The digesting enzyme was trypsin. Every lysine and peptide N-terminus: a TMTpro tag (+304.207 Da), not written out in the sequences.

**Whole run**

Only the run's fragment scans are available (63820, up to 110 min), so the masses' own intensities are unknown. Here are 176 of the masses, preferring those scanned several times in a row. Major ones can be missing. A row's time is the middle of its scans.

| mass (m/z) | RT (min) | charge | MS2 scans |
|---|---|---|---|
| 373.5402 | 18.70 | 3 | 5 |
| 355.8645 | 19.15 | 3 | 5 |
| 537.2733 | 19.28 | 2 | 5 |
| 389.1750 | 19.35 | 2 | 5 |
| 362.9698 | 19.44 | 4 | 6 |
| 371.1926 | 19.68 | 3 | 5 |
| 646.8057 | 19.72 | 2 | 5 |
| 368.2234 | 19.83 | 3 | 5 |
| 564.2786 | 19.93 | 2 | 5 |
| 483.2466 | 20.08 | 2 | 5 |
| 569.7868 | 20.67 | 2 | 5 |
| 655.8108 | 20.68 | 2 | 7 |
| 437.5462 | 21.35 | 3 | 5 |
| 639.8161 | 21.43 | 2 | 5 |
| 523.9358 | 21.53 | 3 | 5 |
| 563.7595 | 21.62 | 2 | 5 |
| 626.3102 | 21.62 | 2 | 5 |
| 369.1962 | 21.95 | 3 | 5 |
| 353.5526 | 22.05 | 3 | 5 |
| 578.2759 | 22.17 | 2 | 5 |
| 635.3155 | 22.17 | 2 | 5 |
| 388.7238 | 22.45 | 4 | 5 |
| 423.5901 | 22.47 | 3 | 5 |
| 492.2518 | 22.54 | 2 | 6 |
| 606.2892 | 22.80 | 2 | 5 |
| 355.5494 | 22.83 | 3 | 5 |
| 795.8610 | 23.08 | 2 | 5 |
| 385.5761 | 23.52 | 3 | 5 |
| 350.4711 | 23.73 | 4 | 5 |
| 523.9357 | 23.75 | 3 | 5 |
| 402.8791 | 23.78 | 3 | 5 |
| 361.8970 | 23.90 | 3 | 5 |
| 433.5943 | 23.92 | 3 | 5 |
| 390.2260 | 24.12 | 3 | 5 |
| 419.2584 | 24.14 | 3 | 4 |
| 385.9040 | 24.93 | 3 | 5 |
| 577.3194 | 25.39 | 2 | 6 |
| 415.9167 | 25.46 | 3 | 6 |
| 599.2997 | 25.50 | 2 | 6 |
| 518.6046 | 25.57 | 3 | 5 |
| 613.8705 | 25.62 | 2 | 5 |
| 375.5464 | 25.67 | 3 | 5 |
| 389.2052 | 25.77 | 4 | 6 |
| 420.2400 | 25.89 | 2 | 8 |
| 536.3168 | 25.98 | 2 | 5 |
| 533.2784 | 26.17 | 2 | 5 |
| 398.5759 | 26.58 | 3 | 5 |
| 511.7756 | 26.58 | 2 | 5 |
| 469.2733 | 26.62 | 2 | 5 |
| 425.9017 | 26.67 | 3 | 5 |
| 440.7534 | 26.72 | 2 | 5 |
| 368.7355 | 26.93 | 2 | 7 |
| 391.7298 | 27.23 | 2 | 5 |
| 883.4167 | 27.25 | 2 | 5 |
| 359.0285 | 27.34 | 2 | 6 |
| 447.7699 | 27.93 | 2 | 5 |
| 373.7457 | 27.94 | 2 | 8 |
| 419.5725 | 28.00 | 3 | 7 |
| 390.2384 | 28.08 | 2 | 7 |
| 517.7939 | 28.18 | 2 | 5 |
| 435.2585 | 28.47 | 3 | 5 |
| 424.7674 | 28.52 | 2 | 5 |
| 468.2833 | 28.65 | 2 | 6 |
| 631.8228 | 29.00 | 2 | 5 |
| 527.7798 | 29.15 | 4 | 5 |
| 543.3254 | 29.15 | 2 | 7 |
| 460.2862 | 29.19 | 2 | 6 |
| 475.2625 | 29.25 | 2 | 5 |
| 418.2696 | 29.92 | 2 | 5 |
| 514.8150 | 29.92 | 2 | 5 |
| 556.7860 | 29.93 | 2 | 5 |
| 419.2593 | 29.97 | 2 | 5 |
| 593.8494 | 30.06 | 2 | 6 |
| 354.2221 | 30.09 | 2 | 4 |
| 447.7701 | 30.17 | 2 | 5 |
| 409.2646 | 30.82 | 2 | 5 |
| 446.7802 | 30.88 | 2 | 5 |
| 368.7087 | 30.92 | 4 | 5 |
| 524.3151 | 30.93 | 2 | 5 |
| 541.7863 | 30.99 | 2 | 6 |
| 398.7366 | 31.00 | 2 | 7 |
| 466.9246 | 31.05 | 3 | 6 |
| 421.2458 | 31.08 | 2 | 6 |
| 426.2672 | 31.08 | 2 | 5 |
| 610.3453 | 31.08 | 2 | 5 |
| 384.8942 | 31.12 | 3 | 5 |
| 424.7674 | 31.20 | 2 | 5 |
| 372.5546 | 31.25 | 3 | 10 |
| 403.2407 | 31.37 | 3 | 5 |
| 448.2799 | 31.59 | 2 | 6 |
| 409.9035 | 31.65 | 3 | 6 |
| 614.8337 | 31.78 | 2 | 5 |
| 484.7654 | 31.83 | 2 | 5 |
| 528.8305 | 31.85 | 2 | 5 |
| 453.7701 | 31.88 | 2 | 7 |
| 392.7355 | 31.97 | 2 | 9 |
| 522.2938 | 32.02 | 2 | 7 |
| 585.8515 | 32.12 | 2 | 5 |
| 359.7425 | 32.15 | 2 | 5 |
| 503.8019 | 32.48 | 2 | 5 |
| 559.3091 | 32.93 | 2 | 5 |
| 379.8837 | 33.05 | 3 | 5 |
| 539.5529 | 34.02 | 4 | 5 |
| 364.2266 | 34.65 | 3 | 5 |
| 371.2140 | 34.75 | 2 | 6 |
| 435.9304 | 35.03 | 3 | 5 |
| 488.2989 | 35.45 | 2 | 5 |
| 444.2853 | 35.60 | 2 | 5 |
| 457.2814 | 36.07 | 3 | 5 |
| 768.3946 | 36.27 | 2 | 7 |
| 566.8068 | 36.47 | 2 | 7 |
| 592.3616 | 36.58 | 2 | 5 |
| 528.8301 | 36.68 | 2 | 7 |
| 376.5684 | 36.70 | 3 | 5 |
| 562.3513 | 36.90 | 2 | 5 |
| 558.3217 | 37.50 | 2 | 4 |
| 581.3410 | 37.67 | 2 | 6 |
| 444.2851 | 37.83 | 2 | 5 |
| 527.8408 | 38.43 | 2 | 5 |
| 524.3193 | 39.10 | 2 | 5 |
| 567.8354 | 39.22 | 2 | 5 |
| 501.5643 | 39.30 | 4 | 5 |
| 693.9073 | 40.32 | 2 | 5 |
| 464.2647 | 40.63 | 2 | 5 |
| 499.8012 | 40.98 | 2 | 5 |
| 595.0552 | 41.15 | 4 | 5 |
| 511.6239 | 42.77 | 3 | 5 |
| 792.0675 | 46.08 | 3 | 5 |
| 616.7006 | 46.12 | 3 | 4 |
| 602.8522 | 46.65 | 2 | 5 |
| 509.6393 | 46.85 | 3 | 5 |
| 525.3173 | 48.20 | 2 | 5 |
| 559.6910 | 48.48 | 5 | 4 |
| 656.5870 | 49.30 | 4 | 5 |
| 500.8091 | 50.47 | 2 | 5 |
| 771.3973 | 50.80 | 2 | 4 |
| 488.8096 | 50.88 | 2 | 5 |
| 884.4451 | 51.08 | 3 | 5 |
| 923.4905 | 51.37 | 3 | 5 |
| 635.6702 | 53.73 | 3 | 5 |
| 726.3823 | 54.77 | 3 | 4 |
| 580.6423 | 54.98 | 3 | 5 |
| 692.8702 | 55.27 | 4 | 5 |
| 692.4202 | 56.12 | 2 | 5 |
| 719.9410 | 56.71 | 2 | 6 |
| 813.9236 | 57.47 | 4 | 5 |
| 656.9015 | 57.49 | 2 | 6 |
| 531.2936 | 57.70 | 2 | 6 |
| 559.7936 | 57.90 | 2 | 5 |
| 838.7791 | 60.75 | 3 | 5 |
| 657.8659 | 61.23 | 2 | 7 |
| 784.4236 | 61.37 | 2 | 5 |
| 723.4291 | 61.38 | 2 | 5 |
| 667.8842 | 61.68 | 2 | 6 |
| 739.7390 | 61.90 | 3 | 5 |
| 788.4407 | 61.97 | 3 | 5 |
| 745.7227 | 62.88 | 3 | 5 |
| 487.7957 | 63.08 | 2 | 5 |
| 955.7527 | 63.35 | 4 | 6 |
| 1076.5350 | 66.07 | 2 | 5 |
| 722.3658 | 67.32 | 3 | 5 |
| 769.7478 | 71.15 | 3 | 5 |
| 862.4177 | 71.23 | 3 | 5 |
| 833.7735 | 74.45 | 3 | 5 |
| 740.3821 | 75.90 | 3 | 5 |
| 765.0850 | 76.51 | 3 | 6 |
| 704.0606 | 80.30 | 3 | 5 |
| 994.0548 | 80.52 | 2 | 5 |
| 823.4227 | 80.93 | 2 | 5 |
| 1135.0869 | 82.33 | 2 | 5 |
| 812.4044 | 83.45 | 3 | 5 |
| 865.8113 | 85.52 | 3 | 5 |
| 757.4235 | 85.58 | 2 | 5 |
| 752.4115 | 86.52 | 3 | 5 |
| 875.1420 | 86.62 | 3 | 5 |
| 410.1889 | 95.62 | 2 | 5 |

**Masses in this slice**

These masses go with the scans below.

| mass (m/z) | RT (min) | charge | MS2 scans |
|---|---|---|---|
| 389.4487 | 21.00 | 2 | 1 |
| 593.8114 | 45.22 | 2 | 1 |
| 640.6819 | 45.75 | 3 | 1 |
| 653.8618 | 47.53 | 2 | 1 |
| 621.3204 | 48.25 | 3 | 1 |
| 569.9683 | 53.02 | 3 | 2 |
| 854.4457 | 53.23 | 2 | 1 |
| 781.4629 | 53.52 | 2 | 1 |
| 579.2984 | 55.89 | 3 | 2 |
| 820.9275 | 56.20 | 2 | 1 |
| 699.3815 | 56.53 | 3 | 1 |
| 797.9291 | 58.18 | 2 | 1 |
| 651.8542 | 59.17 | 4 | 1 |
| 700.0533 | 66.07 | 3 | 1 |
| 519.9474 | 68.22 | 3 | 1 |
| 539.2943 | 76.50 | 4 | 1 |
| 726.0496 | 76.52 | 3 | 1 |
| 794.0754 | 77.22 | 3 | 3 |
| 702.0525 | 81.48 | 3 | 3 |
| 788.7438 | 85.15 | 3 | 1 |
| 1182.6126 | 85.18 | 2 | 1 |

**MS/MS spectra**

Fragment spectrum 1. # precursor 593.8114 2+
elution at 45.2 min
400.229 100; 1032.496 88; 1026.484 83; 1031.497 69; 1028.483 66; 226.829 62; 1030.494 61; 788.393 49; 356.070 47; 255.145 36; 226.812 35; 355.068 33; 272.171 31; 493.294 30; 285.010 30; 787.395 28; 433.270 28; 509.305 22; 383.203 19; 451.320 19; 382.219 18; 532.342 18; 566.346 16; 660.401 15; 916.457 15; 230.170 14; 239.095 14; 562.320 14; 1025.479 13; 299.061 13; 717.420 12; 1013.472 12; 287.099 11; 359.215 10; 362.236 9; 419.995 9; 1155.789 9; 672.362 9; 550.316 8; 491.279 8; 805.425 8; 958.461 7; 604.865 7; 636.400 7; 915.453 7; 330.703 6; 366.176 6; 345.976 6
Fragment ions:
m/z 255.145: y2-NH3
m/z 272.171: y2
m/z 362.236: b1
m/z 382.219: y3-H2O
m/z 383.203: y3-NH3
m/z 400.229: y3
m/z 509.305: b2
m/z 672.362: b3
m/z 787.395: b4
m/z 915.453: b5
Peptide: GFYDQPR
Match confidence: 0.98

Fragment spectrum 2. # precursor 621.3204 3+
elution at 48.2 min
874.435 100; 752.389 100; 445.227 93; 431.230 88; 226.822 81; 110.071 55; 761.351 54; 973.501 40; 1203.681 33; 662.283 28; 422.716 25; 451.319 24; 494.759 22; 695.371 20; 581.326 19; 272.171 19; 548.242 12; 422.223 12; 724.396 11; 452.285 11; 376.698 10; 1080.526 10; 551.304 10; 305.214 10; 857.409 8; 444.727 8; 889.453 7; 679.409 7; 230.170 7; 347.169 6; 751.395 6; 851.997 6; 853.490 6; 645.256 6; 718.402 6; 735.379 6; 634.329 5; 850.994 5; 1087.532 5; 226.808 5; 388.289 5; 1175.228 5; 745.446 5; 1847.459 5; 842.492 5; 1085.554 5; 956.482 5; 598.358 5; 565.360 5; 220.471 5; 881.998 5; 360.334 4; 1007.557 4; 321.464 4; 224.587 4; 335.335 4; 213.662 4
Fragment ions:
m/z 110.071: H immonium
m/z 305.214: whole tag
m/z 347.169: y3
m/z 445.227: b5++
m/z 452.285: b1
m/z 494.759: b6++
m/z 548.242: y5
m/z 551.304: b7++
m/z 581.326: b2
m/z 645.256: y6-NH3
m/z 662.283: y6
m/z 695.371: b3
m/z 724.396: a4
m/z 752.389: b4
m/z 761.351: y7
m/z 857.409: y8-NH3
m/z 874.435: y8
m/z 889.453: b5
m/z 956.482: y9-NH3
m/z 973.501: y9
Peptide: FENGHVLVNSNGDR
Match confidence: 0.99

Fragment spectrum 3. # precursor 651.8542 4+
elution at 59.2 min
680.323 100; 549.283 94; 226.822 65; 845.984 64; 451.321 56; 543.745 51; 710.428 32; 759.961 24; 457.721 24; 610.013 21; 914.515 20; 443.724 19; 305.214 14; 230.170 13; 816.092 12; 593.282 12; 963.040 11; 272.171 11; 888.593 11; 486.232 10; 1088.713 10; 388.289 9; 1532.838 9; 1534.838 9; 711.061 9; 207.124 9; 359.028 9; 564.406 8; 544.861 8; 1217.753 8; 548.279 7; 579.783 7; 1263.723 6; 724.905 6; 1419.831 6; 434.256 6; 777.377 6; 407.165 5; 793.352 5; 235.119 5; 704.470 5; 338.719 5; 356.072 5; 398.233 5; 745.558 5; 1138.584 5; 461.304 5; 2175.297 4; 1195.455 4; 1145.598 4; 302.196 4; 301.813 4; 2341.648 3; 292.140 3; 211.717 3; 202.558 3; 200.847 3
Fragment ions:
m/z 207.124: internal-PH-CO
m/z 235.119: internal-PH
m/z 272.171: y2
m/z 292.140: internal-PHG
m/z 305.214: whole tag
m/z 407.165: internal-PHGD
m/z 434.256: b1
m/z 457.721: b5++
m/z 486.232: b6++
m/z 543.745: b7++
m/z 544.861: y7++
m/z 549.283: b2
m/z 593.282: b8++
m/z 610.013: y14+++
m/z 680.323: b3
m/z 704.470: y3
m/z 710.428: y10++
m/z 759.961: y11++
m/z 777.377: b4
m/z 793.352: b12-H2O++
m/z 845.984: y13++
m/z 888.593: y5
m/z 914.515: y14++
m/z 963.040: y15++
m/z 1088.713: y7
m/z 1217.753: y8
Peptide: EDMPHGDVTTESLALKPR
Match confidence: 0.99

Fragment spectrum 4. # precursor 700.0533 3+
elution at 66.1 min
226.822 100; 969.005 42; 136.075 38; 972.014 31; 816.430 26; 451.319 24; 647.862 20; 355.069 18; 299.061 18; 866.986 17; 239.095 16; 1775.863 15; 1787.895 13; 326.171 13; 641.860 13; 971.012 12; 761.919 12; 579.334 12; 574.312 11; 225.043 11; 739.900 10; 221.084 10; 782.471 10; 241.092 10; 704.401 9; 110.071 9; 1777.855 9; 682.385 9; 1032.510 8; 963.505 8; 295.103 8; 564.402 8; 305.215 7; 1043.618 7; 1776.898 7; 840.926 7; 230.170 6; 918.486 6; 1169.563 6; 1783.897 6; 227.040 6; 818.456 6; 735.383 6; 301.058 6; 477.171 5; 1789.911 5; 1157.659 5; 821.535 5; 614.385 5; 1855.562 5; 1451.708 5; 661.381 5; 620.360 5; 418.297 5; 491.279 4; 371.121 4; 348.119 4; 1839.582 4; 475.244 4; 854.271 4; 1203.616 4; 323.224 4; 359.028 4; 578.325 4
Fragment ions:
m/z 305.215: whole tag
m/z 418.297: b1
m/z 475.244: y3
m/z 574.312: y4
m/z 620.360: b3
m/z 641.860: b6++
m/z 682.385: y8++
m/z 735.383: b4
m/z 739.900: y9++
m/z 816.430: y6
m/z 840.926: y11++
Peptide: ISDDKDLEVWNR
Match confidence: 0.90

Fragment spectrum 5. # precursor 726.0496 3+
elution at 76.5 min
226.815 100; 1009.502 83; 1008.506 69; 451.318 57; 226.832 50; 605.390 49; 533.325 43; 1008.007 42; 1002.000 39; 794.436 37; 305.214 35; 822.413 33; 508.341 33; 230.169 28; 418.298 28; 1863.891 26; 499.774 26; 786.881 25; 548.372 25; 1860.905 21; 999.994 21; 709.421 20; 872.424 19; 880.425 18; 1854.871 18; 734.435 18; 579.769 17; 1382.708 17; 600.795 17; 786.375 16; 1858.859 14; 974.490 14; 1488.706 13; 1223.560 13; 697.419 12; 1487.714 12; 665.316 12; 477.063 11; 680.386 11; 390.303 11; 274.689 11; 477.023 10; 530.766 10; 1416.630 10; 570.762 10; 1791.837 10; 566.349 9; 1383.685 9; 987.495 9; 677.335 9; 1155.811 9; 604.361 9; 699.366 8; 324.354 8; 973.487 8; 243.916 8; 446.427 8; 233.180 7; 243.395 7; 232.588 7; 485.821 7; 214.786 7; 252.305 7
Fragment ions:
m/z 274.689: y2++
m/z 305.214: whole tag
m/z 390.303: a1
m/z 418.298: b1
m/z 451.318: y1
m/z 499.774: y6++
m/z 533.325: b2
m/z 548.372: y2
m/z 605.390: y3
m/z 680.386: b3
m/z 734.435: y4
m/z 794.436: b4
m/z 822.413: y12++
m/z 1382.708: y10
Peptide: LDFNPATDELEGPK plus a sodium ion in place of a proton (+21.982 Da), site not determined
Match confidence: 0.90

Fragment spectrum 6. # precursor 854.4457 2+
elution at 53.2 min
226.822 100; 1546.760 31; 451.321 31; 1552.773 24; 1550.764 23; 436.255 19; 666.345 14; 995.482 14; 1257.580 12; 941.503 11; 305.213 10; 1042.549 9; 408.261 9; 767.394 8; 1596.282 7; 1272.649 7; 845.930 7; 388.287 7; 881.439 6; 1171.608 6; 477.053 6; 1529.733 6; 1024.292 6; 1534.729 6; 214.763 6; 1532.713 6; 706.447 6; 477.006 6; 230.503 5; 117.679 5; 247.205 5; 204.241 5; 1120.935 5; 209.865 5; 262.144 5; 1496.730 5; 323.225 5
Fragment ions:
m/z 305.213: whole tag
m/z 408.261: a1
m/z 436.255: b1
m/z 451.321: y1
m/z 666.345: b3
m/z 767.394: b4
m/z 845.930: prec-NH3++
m/z 881.439: b6
m/z 941.503: y6
m/z 995.482: b7
m/z 1042.549: y7
m/z 1171.608: y8
m/z 1257.580: b9
m/z 1272.649: y9
Peptide: MTETGGNFDK
Match confidence: 0.99

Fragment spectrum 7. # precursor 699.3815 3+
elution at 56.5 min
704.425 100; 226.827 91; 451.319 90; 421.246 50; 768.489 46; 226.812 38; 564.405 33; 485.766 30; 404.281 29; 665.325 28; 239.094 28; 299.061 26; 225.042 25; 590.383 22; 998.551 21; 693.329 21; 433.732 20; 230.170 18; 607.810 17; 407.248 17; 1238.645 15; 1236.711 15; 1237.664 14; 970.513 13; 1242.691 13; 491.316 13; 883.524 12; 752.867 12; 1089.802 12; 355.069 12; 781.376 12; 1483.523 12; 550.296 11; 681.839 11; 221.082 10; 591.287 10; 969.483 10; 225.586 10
Fragment ions:
m/z 404.281: b1
m/z 421.246: b5++
m/z 451.319: y1
m/z 485.766: b6++
m/z 491.316: b2
m/z 564.405: y2
m/z 590.383: b3
m/z 693.329: b10++
m/z 704.425: b4
m/z 768.489: y4
m/z 883.524: y5
m/z 970.513: b6
m/z 998.551: y6
m/z 1238.645: y8-NH3
Peptide: VSVNHEQDDGFIK
Match confidence: 0.99

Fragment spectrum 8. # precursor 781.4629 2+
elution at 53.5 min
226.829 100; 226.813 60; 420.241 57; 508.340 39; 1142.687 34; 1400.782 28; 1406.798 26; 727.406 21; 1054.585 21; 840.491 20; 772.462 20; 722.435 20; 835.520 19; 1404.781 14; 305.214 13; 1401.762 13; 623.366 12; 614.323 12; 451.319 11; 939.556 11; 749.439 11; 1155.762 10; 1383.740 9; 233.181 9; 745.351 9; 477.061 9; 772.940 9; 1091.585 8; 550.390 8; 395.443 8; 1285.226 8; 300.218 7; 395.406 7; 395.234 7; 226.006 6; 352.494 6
Fragment ions:
m/z 305.214: whole tag
m/z 420.241: b1
m/z 451.319: y1
m/z 508.340: y2
m/z 623.366: y3
m/z 727.406: b4
m/z 772.462: prec-H2O++
m/z 835.520: y5
m/z 939.556: b6
m/z 1054.585: b7
m/z 1142.687: y8
Peptide: DIGHVLDGK
Match confidence: 0.30
Competing matches: DIGVHLDGK (0.25)

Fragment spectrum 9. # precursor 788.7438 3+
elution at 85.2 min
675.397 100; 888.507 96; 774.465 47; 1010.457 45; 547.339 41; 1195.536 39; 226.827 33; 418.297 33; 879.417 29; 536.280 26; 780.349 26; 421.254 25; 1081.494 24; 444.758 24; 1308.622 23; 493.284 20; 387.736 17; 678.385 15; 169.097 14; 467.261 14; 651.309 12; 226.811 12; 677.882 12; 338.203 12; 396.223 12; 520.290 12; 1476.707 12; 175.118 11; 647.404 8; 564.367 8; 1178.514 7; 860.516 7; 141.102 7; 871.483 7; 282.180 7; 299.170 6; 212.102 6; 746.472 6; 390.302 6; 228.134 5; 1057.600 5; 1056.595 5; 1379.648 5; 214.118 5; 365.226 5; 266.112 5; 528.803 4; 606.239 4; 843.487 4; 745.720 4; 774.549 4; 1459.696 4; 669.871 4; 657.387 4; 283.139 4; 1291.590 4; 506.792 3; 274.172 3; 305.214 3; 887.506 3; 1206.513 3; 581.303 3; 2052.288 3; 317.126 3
Fragment ions:
m/z 141.102: internal-PA-CO
m/z 169.097: internal-PA
m/z 175.118: y1
m/z 212.102: internal-NP
m/z 214.118: internal-VN
m/z 228.134: internal-QV
m/z 282.180: internal-PAL
m/z 283.139: internal-NPA
m/z 299.170: internal-ALN
m/z 305.214: whole tag
m/z 317.126: internal-NAM
m/z 390.302: a1
m/z 396.223: internal-NPAL
m/z 418.297: b1
m/z 421.254: y3
m/z 467.261: internal-PALNA
m/z 536.280: y4
m/z 547.339: b2
m/z 647.404: a3
m/z 651.309: y5
m/z 657.387: b3-H2O
m/z 675.397: b3
m/z 746.472: a4
m/z 774.465: b4
m/z 780.349: y6
m/z 860.516: a5
m/z 871.483: b5-NH3
m/z 879.417: y7
m/z 888.507: b5
m/z 1010.457: y8
m/z 1056.595: b7
m/z 1057.600: b7 M+1
m/z 1081.494: y9
m/z 1178.514: y10-NH3
m/z 1195.536: y10
m/z 1291.590: y11-NH3
m/z 1308.622: y11
m/z 1379.648: y12
m/z 1476.707: y13
Peptide: IEQVNPALNAMVEDDFVR
Match confidence: 0.99

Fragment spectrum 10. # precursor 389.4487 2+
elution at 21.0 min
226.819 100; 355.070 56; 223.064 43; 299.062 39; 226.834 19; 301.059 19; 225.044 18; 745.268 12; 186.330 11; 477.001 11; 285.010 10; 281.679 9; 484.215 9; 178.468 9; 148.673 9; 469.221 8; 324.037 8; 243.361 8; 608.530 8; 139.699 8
Fragment ions: nothing assigned
Peptide: unknown

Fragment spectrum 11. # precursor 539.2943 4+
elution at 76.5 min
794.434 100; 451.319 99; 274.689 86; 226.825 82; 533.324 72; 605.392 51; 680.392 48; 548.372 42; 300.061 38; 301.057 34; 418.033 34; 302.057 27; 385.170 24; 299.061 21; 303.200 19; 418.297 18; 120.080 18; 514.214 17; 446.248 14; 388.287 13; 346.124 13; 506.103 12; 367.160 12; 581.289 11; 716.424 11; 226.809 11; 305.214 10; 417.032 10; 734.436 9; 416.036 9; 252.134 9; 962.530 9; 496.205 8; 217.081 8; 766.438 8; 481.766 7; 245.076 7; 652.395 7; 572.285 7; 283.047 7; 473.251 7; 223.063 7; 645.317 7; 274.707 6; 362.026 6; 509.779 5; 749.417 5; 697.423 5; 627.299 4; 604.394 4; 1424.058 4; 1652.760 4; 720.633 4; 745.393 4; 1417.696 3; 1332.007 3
Compared with scan 5, the neutral mass is about 21.98 Da lighter. Shared peaks include that scan's b2, b3, b4, y1, y2, y2++, y3 and y4.
Fragment ions:
m/z 120.080: F immonium
m/z 217.081: internal-TD
m/z 245.076: internal-DE
m/z 274.689: y2++
m/z 303.200: y3++
m/z 305.214: whole tag
m/z 346.124: internal-TDE
m/z 385.170: internal-PATD
m/z 418.297: b1
m/z 451.319: y1
m/z 514.214: internal-PATDE
m/z 533.324: b2
m/z 548.372: y2
m/z 605.392: y3
m/z 627.299: internal-PATDEL
m/z 652.395: a3
m/z 680.392: b3
m/z 716.424: y4-H2O
m/z 734.436: y4
m/z 766.438: a4
m/z 794.434: b4
m/z 962.530: b6
Peptide: LDFNPATDELEGPK
Match confidence: 0.99

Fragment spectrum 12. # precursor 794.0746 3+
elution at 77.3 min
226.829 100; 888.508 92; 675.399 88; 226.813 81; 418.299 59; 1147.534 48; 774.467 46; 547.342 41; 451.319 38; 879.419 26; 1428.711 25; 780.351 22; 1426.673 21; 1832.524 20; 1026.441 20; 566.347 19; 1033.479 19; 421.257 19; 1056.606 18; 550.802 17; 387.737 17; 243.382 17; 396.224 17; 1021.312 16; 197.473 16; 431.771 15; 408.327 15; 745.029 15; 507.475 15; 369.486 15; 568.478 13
Relative to scan 9, this peptide measures about 15.99 Da heavier. Recurring here: scan 9's b2, b3, b4, b5, b7, y3, y6 and y7.
Fragment ions:
m/z 396.224: internal-NPAL
m/z 418.299: b1
m/z 421.257: y3
m/z 547.342: b2
m/z 675.399: b3
m/z 774.467: b4
m/z 780.351: y6
m/z 879.419: y7
m/z 888.508: b5
m/z 1056.606: b7
m/z 1147.534: y10-CH4SO
m/z 1428.711: y13-CH4SO
Peptide: IEQVNPALNAM(ox)VEDDFVR
Match confidence: 0.55
Competing matches: IEQVNPSLNAMVEDDFVR (0.45)

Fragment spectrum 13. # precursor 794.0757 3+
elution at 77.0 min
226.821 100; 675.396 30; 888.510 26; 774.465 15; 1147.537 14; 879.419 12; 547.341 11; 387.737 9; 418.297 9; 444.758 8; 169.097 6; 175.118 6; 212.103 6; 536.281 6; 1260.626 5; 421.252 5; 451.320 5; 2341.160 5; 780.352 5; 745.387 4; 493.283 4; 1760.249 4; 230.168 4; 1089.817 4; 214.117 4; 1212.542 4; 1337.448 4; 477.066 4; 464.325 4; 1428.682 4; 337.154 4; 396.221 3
Fragment ions:
m/z 175.118: y1
m/z 418.297: b1
m/z 421.252: y3
m/z 536.281: y4
m/z 547.341: b2
m/z 675.396: b3
m/z 774.465: b4
m/z 780.352: y6
m/z 879.419: y7
m/z 888.510: b5
Peptide: IEQVNPSLNAMVEDDFVR
Match confidence: 0.85

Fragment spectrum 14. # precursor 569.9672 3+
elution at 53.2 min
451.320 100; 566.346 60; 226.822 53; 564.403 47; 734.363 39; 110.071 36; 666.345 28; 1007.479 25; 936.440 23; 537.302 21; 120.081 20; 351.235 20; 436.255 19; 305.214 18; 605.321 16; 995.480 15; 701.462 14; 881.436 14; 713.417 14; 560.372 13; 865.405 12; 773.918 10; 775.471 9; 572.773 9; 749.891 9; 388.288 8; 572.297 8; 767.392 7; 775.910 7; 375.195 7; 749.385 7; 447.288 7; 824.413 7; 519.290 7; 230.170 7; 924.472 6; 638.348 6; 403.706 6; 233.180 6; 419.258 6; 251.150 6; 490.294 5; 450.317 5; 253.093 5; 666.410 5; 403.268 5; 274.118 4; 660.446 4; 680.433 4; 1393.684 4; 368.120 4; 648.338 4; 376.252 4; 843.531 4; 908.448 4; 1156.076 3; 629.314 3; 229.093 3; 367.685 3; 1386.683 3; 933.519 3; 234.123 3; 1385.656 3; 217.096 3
Same neutral mass as scan 6, in a different charge state and at about the same time. Shared peaks include scan 6's b1, b3, b4, b6, b7 and y1.
Fragment ions:
m/z 120.081: F immonium
m/z 229.093: internal-GGN
m/z 305.214: whole tag
m/z 436.255: b1
m/z 451.320: y1
m/z 519.290: b2-H2O
m/z 537.302: b2
m/z 566.346: y2
m/z 638.348: a3
m/z 648.338: b3-H2O
m/z 666.345: b3
m/z 713.417: y3
m/z 749.385: b4-H2O
m/z 767.392: b4
m/z 824.413: b5
m/z 881.436: b6
m/z 924.472: y6-NH3
m/z 995.480: b7
Peptide: MTETGGNFDK
Match confidence: 0.99
Probably mixed in: NADEMAAHLK [z=3] - b2 490.294, y2 564.403, b3 605.321, y3 701.462, b4 734.363, y5 843.531, b5 865.405, b6 936.440, b7 1007.479

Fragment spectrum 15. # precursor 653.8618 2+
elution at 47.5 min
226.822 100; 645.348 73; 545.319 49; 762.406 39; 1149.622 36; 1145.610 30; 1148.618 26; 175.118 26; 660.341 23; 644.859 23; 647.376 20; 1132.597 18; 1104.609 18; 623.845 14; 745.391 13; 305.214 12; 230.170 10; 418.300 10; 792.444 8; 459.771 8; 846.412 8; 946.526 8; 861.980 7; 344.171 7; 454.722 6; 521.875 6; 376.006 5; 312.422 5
Fragment ions:
m/z 175.118: y1
m/z 305.214: whole tag
m/z 344.171: y2-NH3
m/z 545.319: y4
m/z 644.859: prec-H2O++
m/z 645.348: prec-NH3++
m/z 647.376: b3
m/z 660.341: y5
m/z 762.406: b4
m/z 846.412: y7
m/z 946.526: b6
m/z 1104.609: a7
m/z 1132.597: b7
Peptide: RADDALWR
Match confidence: 0.98

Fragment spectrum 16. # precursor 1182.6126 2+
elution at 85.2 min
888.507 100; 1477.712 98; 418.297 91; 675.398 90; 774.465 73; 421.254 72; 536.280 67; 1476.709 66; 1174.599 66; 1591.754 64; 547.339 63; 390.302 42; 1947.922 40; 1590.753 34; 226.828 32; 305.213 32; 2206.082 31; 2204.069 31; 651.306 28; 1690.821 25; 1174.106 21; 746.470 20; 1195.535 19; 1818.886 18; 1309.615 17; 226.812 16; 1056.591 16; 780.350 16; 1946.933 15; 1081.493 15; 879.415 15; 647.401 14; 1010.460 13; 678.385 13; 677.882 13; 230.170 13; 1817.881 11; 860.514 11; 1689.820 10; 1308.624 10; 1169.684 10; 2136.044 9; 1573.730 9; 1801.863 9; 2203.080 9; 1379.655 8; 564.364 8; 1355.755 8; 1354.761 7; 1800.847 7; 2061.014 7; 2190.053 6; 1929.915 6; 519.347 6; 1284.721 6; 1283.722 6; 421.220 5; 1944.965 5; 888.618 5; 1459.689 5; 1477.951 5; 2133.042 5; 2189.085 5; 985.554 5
Same neutral mass as scan 9, in a different charge state and at about the same time. The peaks in common include scan 9's y6, y7, y8, y9, y10, y11, y12 and y13.
Fragment ions:
m/z 305.213: whole tag
m/z 390.302: a1
m/z 418.297: b1
m/z 421.254: y3
m/z 519.347: a2
m/z 536.280: y4
m/z 547.339: b2
m/z 647.401: a3
m/z 651.306: y5
m/z 675.398: b3
m/z 746.470: a4
m/z 774.465: b4
m/z 780.350: y6
m/z 860.514: a5
m/z 879.415: y7
m/z 888.507: b5
m/z 985.554: b6
m/z 1010.460: y8
m/z 1056.591: b7
m/z 1081.493: y9
m/z 1169.684: b8
m/z 1174.106: prec-NH3++
m/z 1195.535: y10
m/z 1283.722: b9
m/z 1284.721: b9 M+1
m/z 1308.624: y11
m/z 1354.761: b10
m/z 1355.755: b10 M+1
m/z 1379.655: y12
m/z 1459.689: y13-NH3
m/z 1476.709: y13
m/z 1477.712: y13 M+1
m/z 1573.730: y14-NH3
m/z 1590.753: y14
m/z 1591.754: y14 M+1
m/z 1689.820: y15
m/z 1800.847: y16-NH3
m/z 1801.863: y16-NH3 M+1
m/z 1817.881: y16
m/z 1818.886: y16 M+1
m/z 1946.933: y17
Peptide: IEQVNPALNAMVEDDFVR
Match confidence: 0.99

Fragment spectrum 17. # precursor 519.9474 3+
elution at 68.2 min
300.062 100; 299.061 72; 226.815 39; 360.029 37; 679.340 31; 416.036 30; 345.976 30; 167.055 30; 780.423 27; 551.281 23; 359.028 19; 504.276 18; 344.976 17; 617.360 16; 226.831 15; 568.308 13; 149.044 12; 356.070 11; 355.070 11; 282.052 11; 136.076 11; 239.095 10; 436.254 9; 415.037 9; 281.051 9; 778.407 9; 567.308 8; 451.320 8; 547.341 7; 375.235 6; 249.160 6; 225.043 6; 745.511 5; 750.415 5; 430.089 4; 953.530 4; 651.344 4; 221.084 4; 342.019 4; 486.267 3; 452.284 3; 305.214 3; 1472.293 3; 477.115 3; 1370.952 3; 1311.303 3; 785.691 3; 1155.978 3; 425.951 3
Fragment ions:
m/z 136.076: Y immonium
m/z 305.214: whole tag
m/z 375.235: y3
m/z 436.254: b1
m/z 486.267: y4-H2O
m/z 504.276: y4
m/z 551.281: b2
m/z 617.360: y5
m/z 651.344: a3
m/z 679.340: b3
m/z 750.415: a4
m/z 778.407: b4
m/z 780.423: y6
Peptide: MDQVYIESIR
Match confidence: 0.95

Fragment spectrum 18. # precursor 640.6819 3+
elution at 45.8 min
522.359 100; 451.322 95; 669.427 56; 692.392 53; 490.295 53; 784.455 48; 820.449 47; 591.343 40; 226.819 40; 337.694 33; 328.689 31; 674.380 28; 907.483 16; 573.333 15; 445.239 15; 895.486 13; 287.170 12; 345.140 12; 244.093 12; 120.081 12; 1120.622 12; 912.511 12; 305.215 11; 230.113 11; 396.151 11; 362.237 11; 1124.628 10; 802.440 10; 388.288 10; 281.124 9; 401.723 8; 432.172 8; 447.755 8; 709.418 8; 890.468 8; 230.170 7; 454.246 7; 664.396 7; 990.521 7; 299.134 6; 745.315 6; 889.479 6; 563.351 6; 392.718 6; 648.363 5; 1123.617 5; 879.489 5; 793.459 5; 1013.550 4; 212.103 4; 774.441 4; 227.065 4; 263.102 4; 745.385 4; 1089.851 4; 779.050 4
Fragment ions:
m/z 120.081: F immonium
m/z 212.103: internal-QT-H2O
m/z 230.113: internal-QT
m/z 244.093: internal-QD
m/z 263.102: internal-DF
m/z 305.215: whole tag
m/z 345.140: internal-TQD
m/z 362.237: b1
m/z 432.172: internal-STQD
m/z 447.755: y5-H2O++
m/z 451.322: y1
m/z 490.295: b2
m/z 522.359: y2
m/z 563.351: a3
m/z 573.333: b3-H2O
m/z 591.343: b3
m/z 664.396: a4
m/z 669.427: y3
m/z 674.380: b4-H2O
m/z 692.392: b4
m/z 784.455: y4
m/z 802.440: b5-H2O
m/z 820.449: b5
m/z 879.489: a6
m/z 889.479: b6-H2O
m/z 895.486: y5-NH3
m/z 907.483: b6
m/z 912.511: y5
m/z 990.521: b7-H2O
Peptide: GQTTQSTQDFAK
Match confidence: 0.99

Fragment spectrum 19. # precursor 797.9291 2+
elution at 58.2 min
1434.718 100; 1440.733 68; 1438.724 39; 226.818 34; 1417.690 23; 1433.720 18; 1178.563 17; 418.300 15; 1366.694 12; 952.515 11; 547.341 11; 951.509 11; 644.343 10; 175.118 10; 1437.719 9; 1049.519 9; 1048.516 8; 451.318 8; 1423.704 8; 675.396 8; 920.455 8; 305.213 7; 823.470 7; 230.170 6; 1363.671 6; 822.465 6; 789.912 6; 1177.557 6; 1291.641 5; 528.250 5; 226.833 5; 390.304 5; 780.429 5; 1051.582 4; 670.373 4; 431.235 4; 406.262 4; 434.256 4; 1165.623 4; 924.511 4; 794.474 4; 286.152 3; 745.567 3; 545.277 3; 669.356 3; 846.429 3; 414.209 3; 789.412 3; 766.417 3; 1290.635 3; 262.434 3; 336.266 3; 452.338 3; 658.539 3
Fragment ions:
m/z 175.118: y1
m/z 286.152: y2-NH3
m/z 305.213: whole tag
m/z 390.304: a1
m/z 414.209: y3-NH3
m/z 418.300: b1
m/z 431.235: y3
m/z 528.250: y4-NH3
m/z 545.277: y4
m/z 547.341: b2
m/z 644.343: y5
m/z 675.396: b3
m/z 789.412: prec-NH3++
m/z 794.474: a4
m/z 822.465: b4
m/z 920.455: y7
m/z 951.509: b5
m/z 952.515: b5 M+1
m/z 1048.516: y8
m/z 1049.519: y8 M+1
m/z 1177.557: y9
Peptide: LEQFEVNQQR
Match confidence: 0.99

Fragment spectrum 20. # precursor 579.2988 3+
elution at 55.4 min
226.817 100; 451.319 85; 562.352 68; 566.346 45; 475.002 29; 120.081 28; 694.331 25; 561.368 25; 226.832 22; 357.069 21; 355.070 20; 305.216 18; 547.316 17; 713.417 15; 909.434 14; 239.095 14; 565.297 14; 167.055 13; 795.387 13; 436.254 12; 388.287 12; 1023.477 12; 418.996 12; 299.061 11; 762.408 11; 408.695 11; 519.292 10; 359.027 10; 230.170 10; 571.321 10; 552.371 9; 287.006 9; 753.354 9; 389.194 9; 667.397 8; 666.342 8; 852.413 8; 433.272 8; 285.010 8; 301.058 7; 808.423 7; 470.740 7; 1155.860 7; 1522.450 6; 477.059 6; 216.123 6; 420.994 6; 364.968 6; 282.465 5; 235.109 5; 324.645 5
Relative to scan 14, this peptide measures about 27.99 Da heavier. The peaks in common include scan 14's b1, y1, y2 and y3. Shifted by that mass: that scan's b2 to 565.297, b3 to 694.331, b4 to 795.387, b5 to 852.413, b6 to 909.434.
Fragment ions:
m/z 120.081: F immonium
m/z 305.216: whole tag
m/z 436.254: b1
m/z 451.319: y1
m/z 565.297: b2
m/z 566.346: y2
m/z 666.342: a3
m/z 694.331: b3
m/z 713.417: y3
m/z 795.387: b4
m/z 852.413: b5
m/z 909.434: b6
m/z 1023.477: b7
Peptide: MT(fo)ETGGNFDK
Match confidence: 0.65
Competing matches: MTET(fo)GGNFDK (0.20)

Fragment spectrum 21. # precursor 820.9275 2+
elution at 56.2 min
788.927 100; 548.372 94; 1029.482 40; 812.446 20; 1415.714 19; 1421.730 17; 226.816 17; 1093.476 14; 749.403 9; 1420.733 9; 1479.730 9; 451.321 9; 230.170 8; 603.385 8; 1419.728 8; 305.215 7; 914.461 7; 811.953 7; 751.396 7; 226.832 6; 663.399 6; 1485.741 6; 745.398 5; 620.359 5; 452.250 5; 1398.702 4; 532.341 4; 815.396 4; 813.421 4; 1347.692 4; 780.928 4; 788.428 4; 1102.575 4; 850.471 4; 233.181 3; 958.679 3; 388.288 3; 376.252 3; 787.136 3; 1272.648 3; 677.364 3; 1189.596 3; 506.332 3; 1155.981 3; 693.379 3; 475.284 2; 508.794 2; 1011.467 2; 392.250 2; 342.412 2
Fragment ions:
m/z 305.215: whole tag
m/z 451.321: y1
m/z 452.250: b1
m/z 475.284: b2-CH4SO
m/z 548.372: y2
m/z 663.399: y3
m/z 751.396: b4-CH4SO
m/z 788.927: prec-CH4SO++
m/z 815.396: b4
m/z 914.461: b5-CH4SO
m/z 1029.482: b6-CH4SO
m/z 1093.476: b6
m/z 1102.575: y6
m/z 1189.596: y7
Peptide: M(ox)SFEYDPK
Match confidence: 0.98

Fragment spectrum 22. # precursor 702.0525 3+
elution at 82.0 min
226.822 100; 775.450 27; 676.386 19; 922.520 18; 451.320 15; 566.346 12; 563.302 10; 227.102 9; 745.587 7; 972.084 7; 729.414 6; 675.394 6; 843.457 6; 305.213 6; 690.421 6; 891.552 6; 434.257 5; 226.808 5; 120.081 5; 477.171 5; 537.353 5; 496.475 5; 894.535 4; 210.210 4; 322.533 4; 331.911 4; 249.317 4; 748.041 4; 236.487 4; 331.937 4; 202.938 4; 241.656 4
Fragment ions:
m/z 120.081: F immonium
m/z 305.213: whole tag
m/z 434.257: b1
m/z 451.320: y1
m/z 563.302: b2
m/z 566.346: y2
m/z 676.386: b3
m/z 729.414: y3
m/z 775.450: b4
m/z 843.457: y4
m/z 922.520: b5
Peptide: EQ(deam)IVFPEINYDK
Match confidence: 0.99

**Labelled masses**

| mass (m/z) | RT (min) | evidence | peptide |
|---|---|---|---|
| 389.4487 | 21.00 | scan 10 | unknown |
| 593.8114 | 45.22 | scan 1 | GFYDQPR |
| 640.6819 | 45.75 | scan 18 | GQTTQSTQDFAK |
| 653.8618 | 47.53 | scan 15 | RADDALWR |
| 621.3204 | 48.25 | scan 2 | FENGHVLVNSNGDR |
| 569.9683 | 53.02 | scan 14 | MTETGGNFDK |
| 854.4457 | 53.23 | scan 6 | MTETGGNFDK |
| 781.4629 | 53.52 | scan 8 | DIGHVLDGK (only a guess) |
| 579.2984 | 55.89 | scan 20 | MT(fo)ETGGNFDK (site uncertain) |
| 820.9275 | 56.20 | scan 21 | M(ox)SFEYDPK |
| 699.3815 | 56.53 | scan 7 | VSVNHEQDDGFIK |
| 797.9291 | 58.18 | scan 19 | LEQFEVNQQR |
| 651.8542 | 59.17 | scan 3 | EDMPHGDVTTESLALKPR |
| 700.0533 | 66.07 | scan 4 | ISDDKDLEVWNR |
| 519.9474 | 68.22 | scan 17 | MDQVYIESIR |
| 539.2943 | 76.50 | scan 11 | LDFNPATDELEGPK |
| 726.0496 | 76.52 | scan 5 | LDFNPATDELEGPK, carrying a sodium ion in place of a proton (+21.982 Da) at an undetermined site |
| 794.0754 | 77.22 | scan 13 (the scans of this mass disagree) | IEQVNPSLNAMVEDDFVR |
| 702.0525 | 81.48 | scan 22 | EQ(deam)IVFPEINYDK |
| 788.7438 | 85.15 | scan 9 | IEQVNPALNAMVEDDFVR |
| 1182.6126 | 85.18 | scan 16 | IEQVNPALNAMVEDDFVR |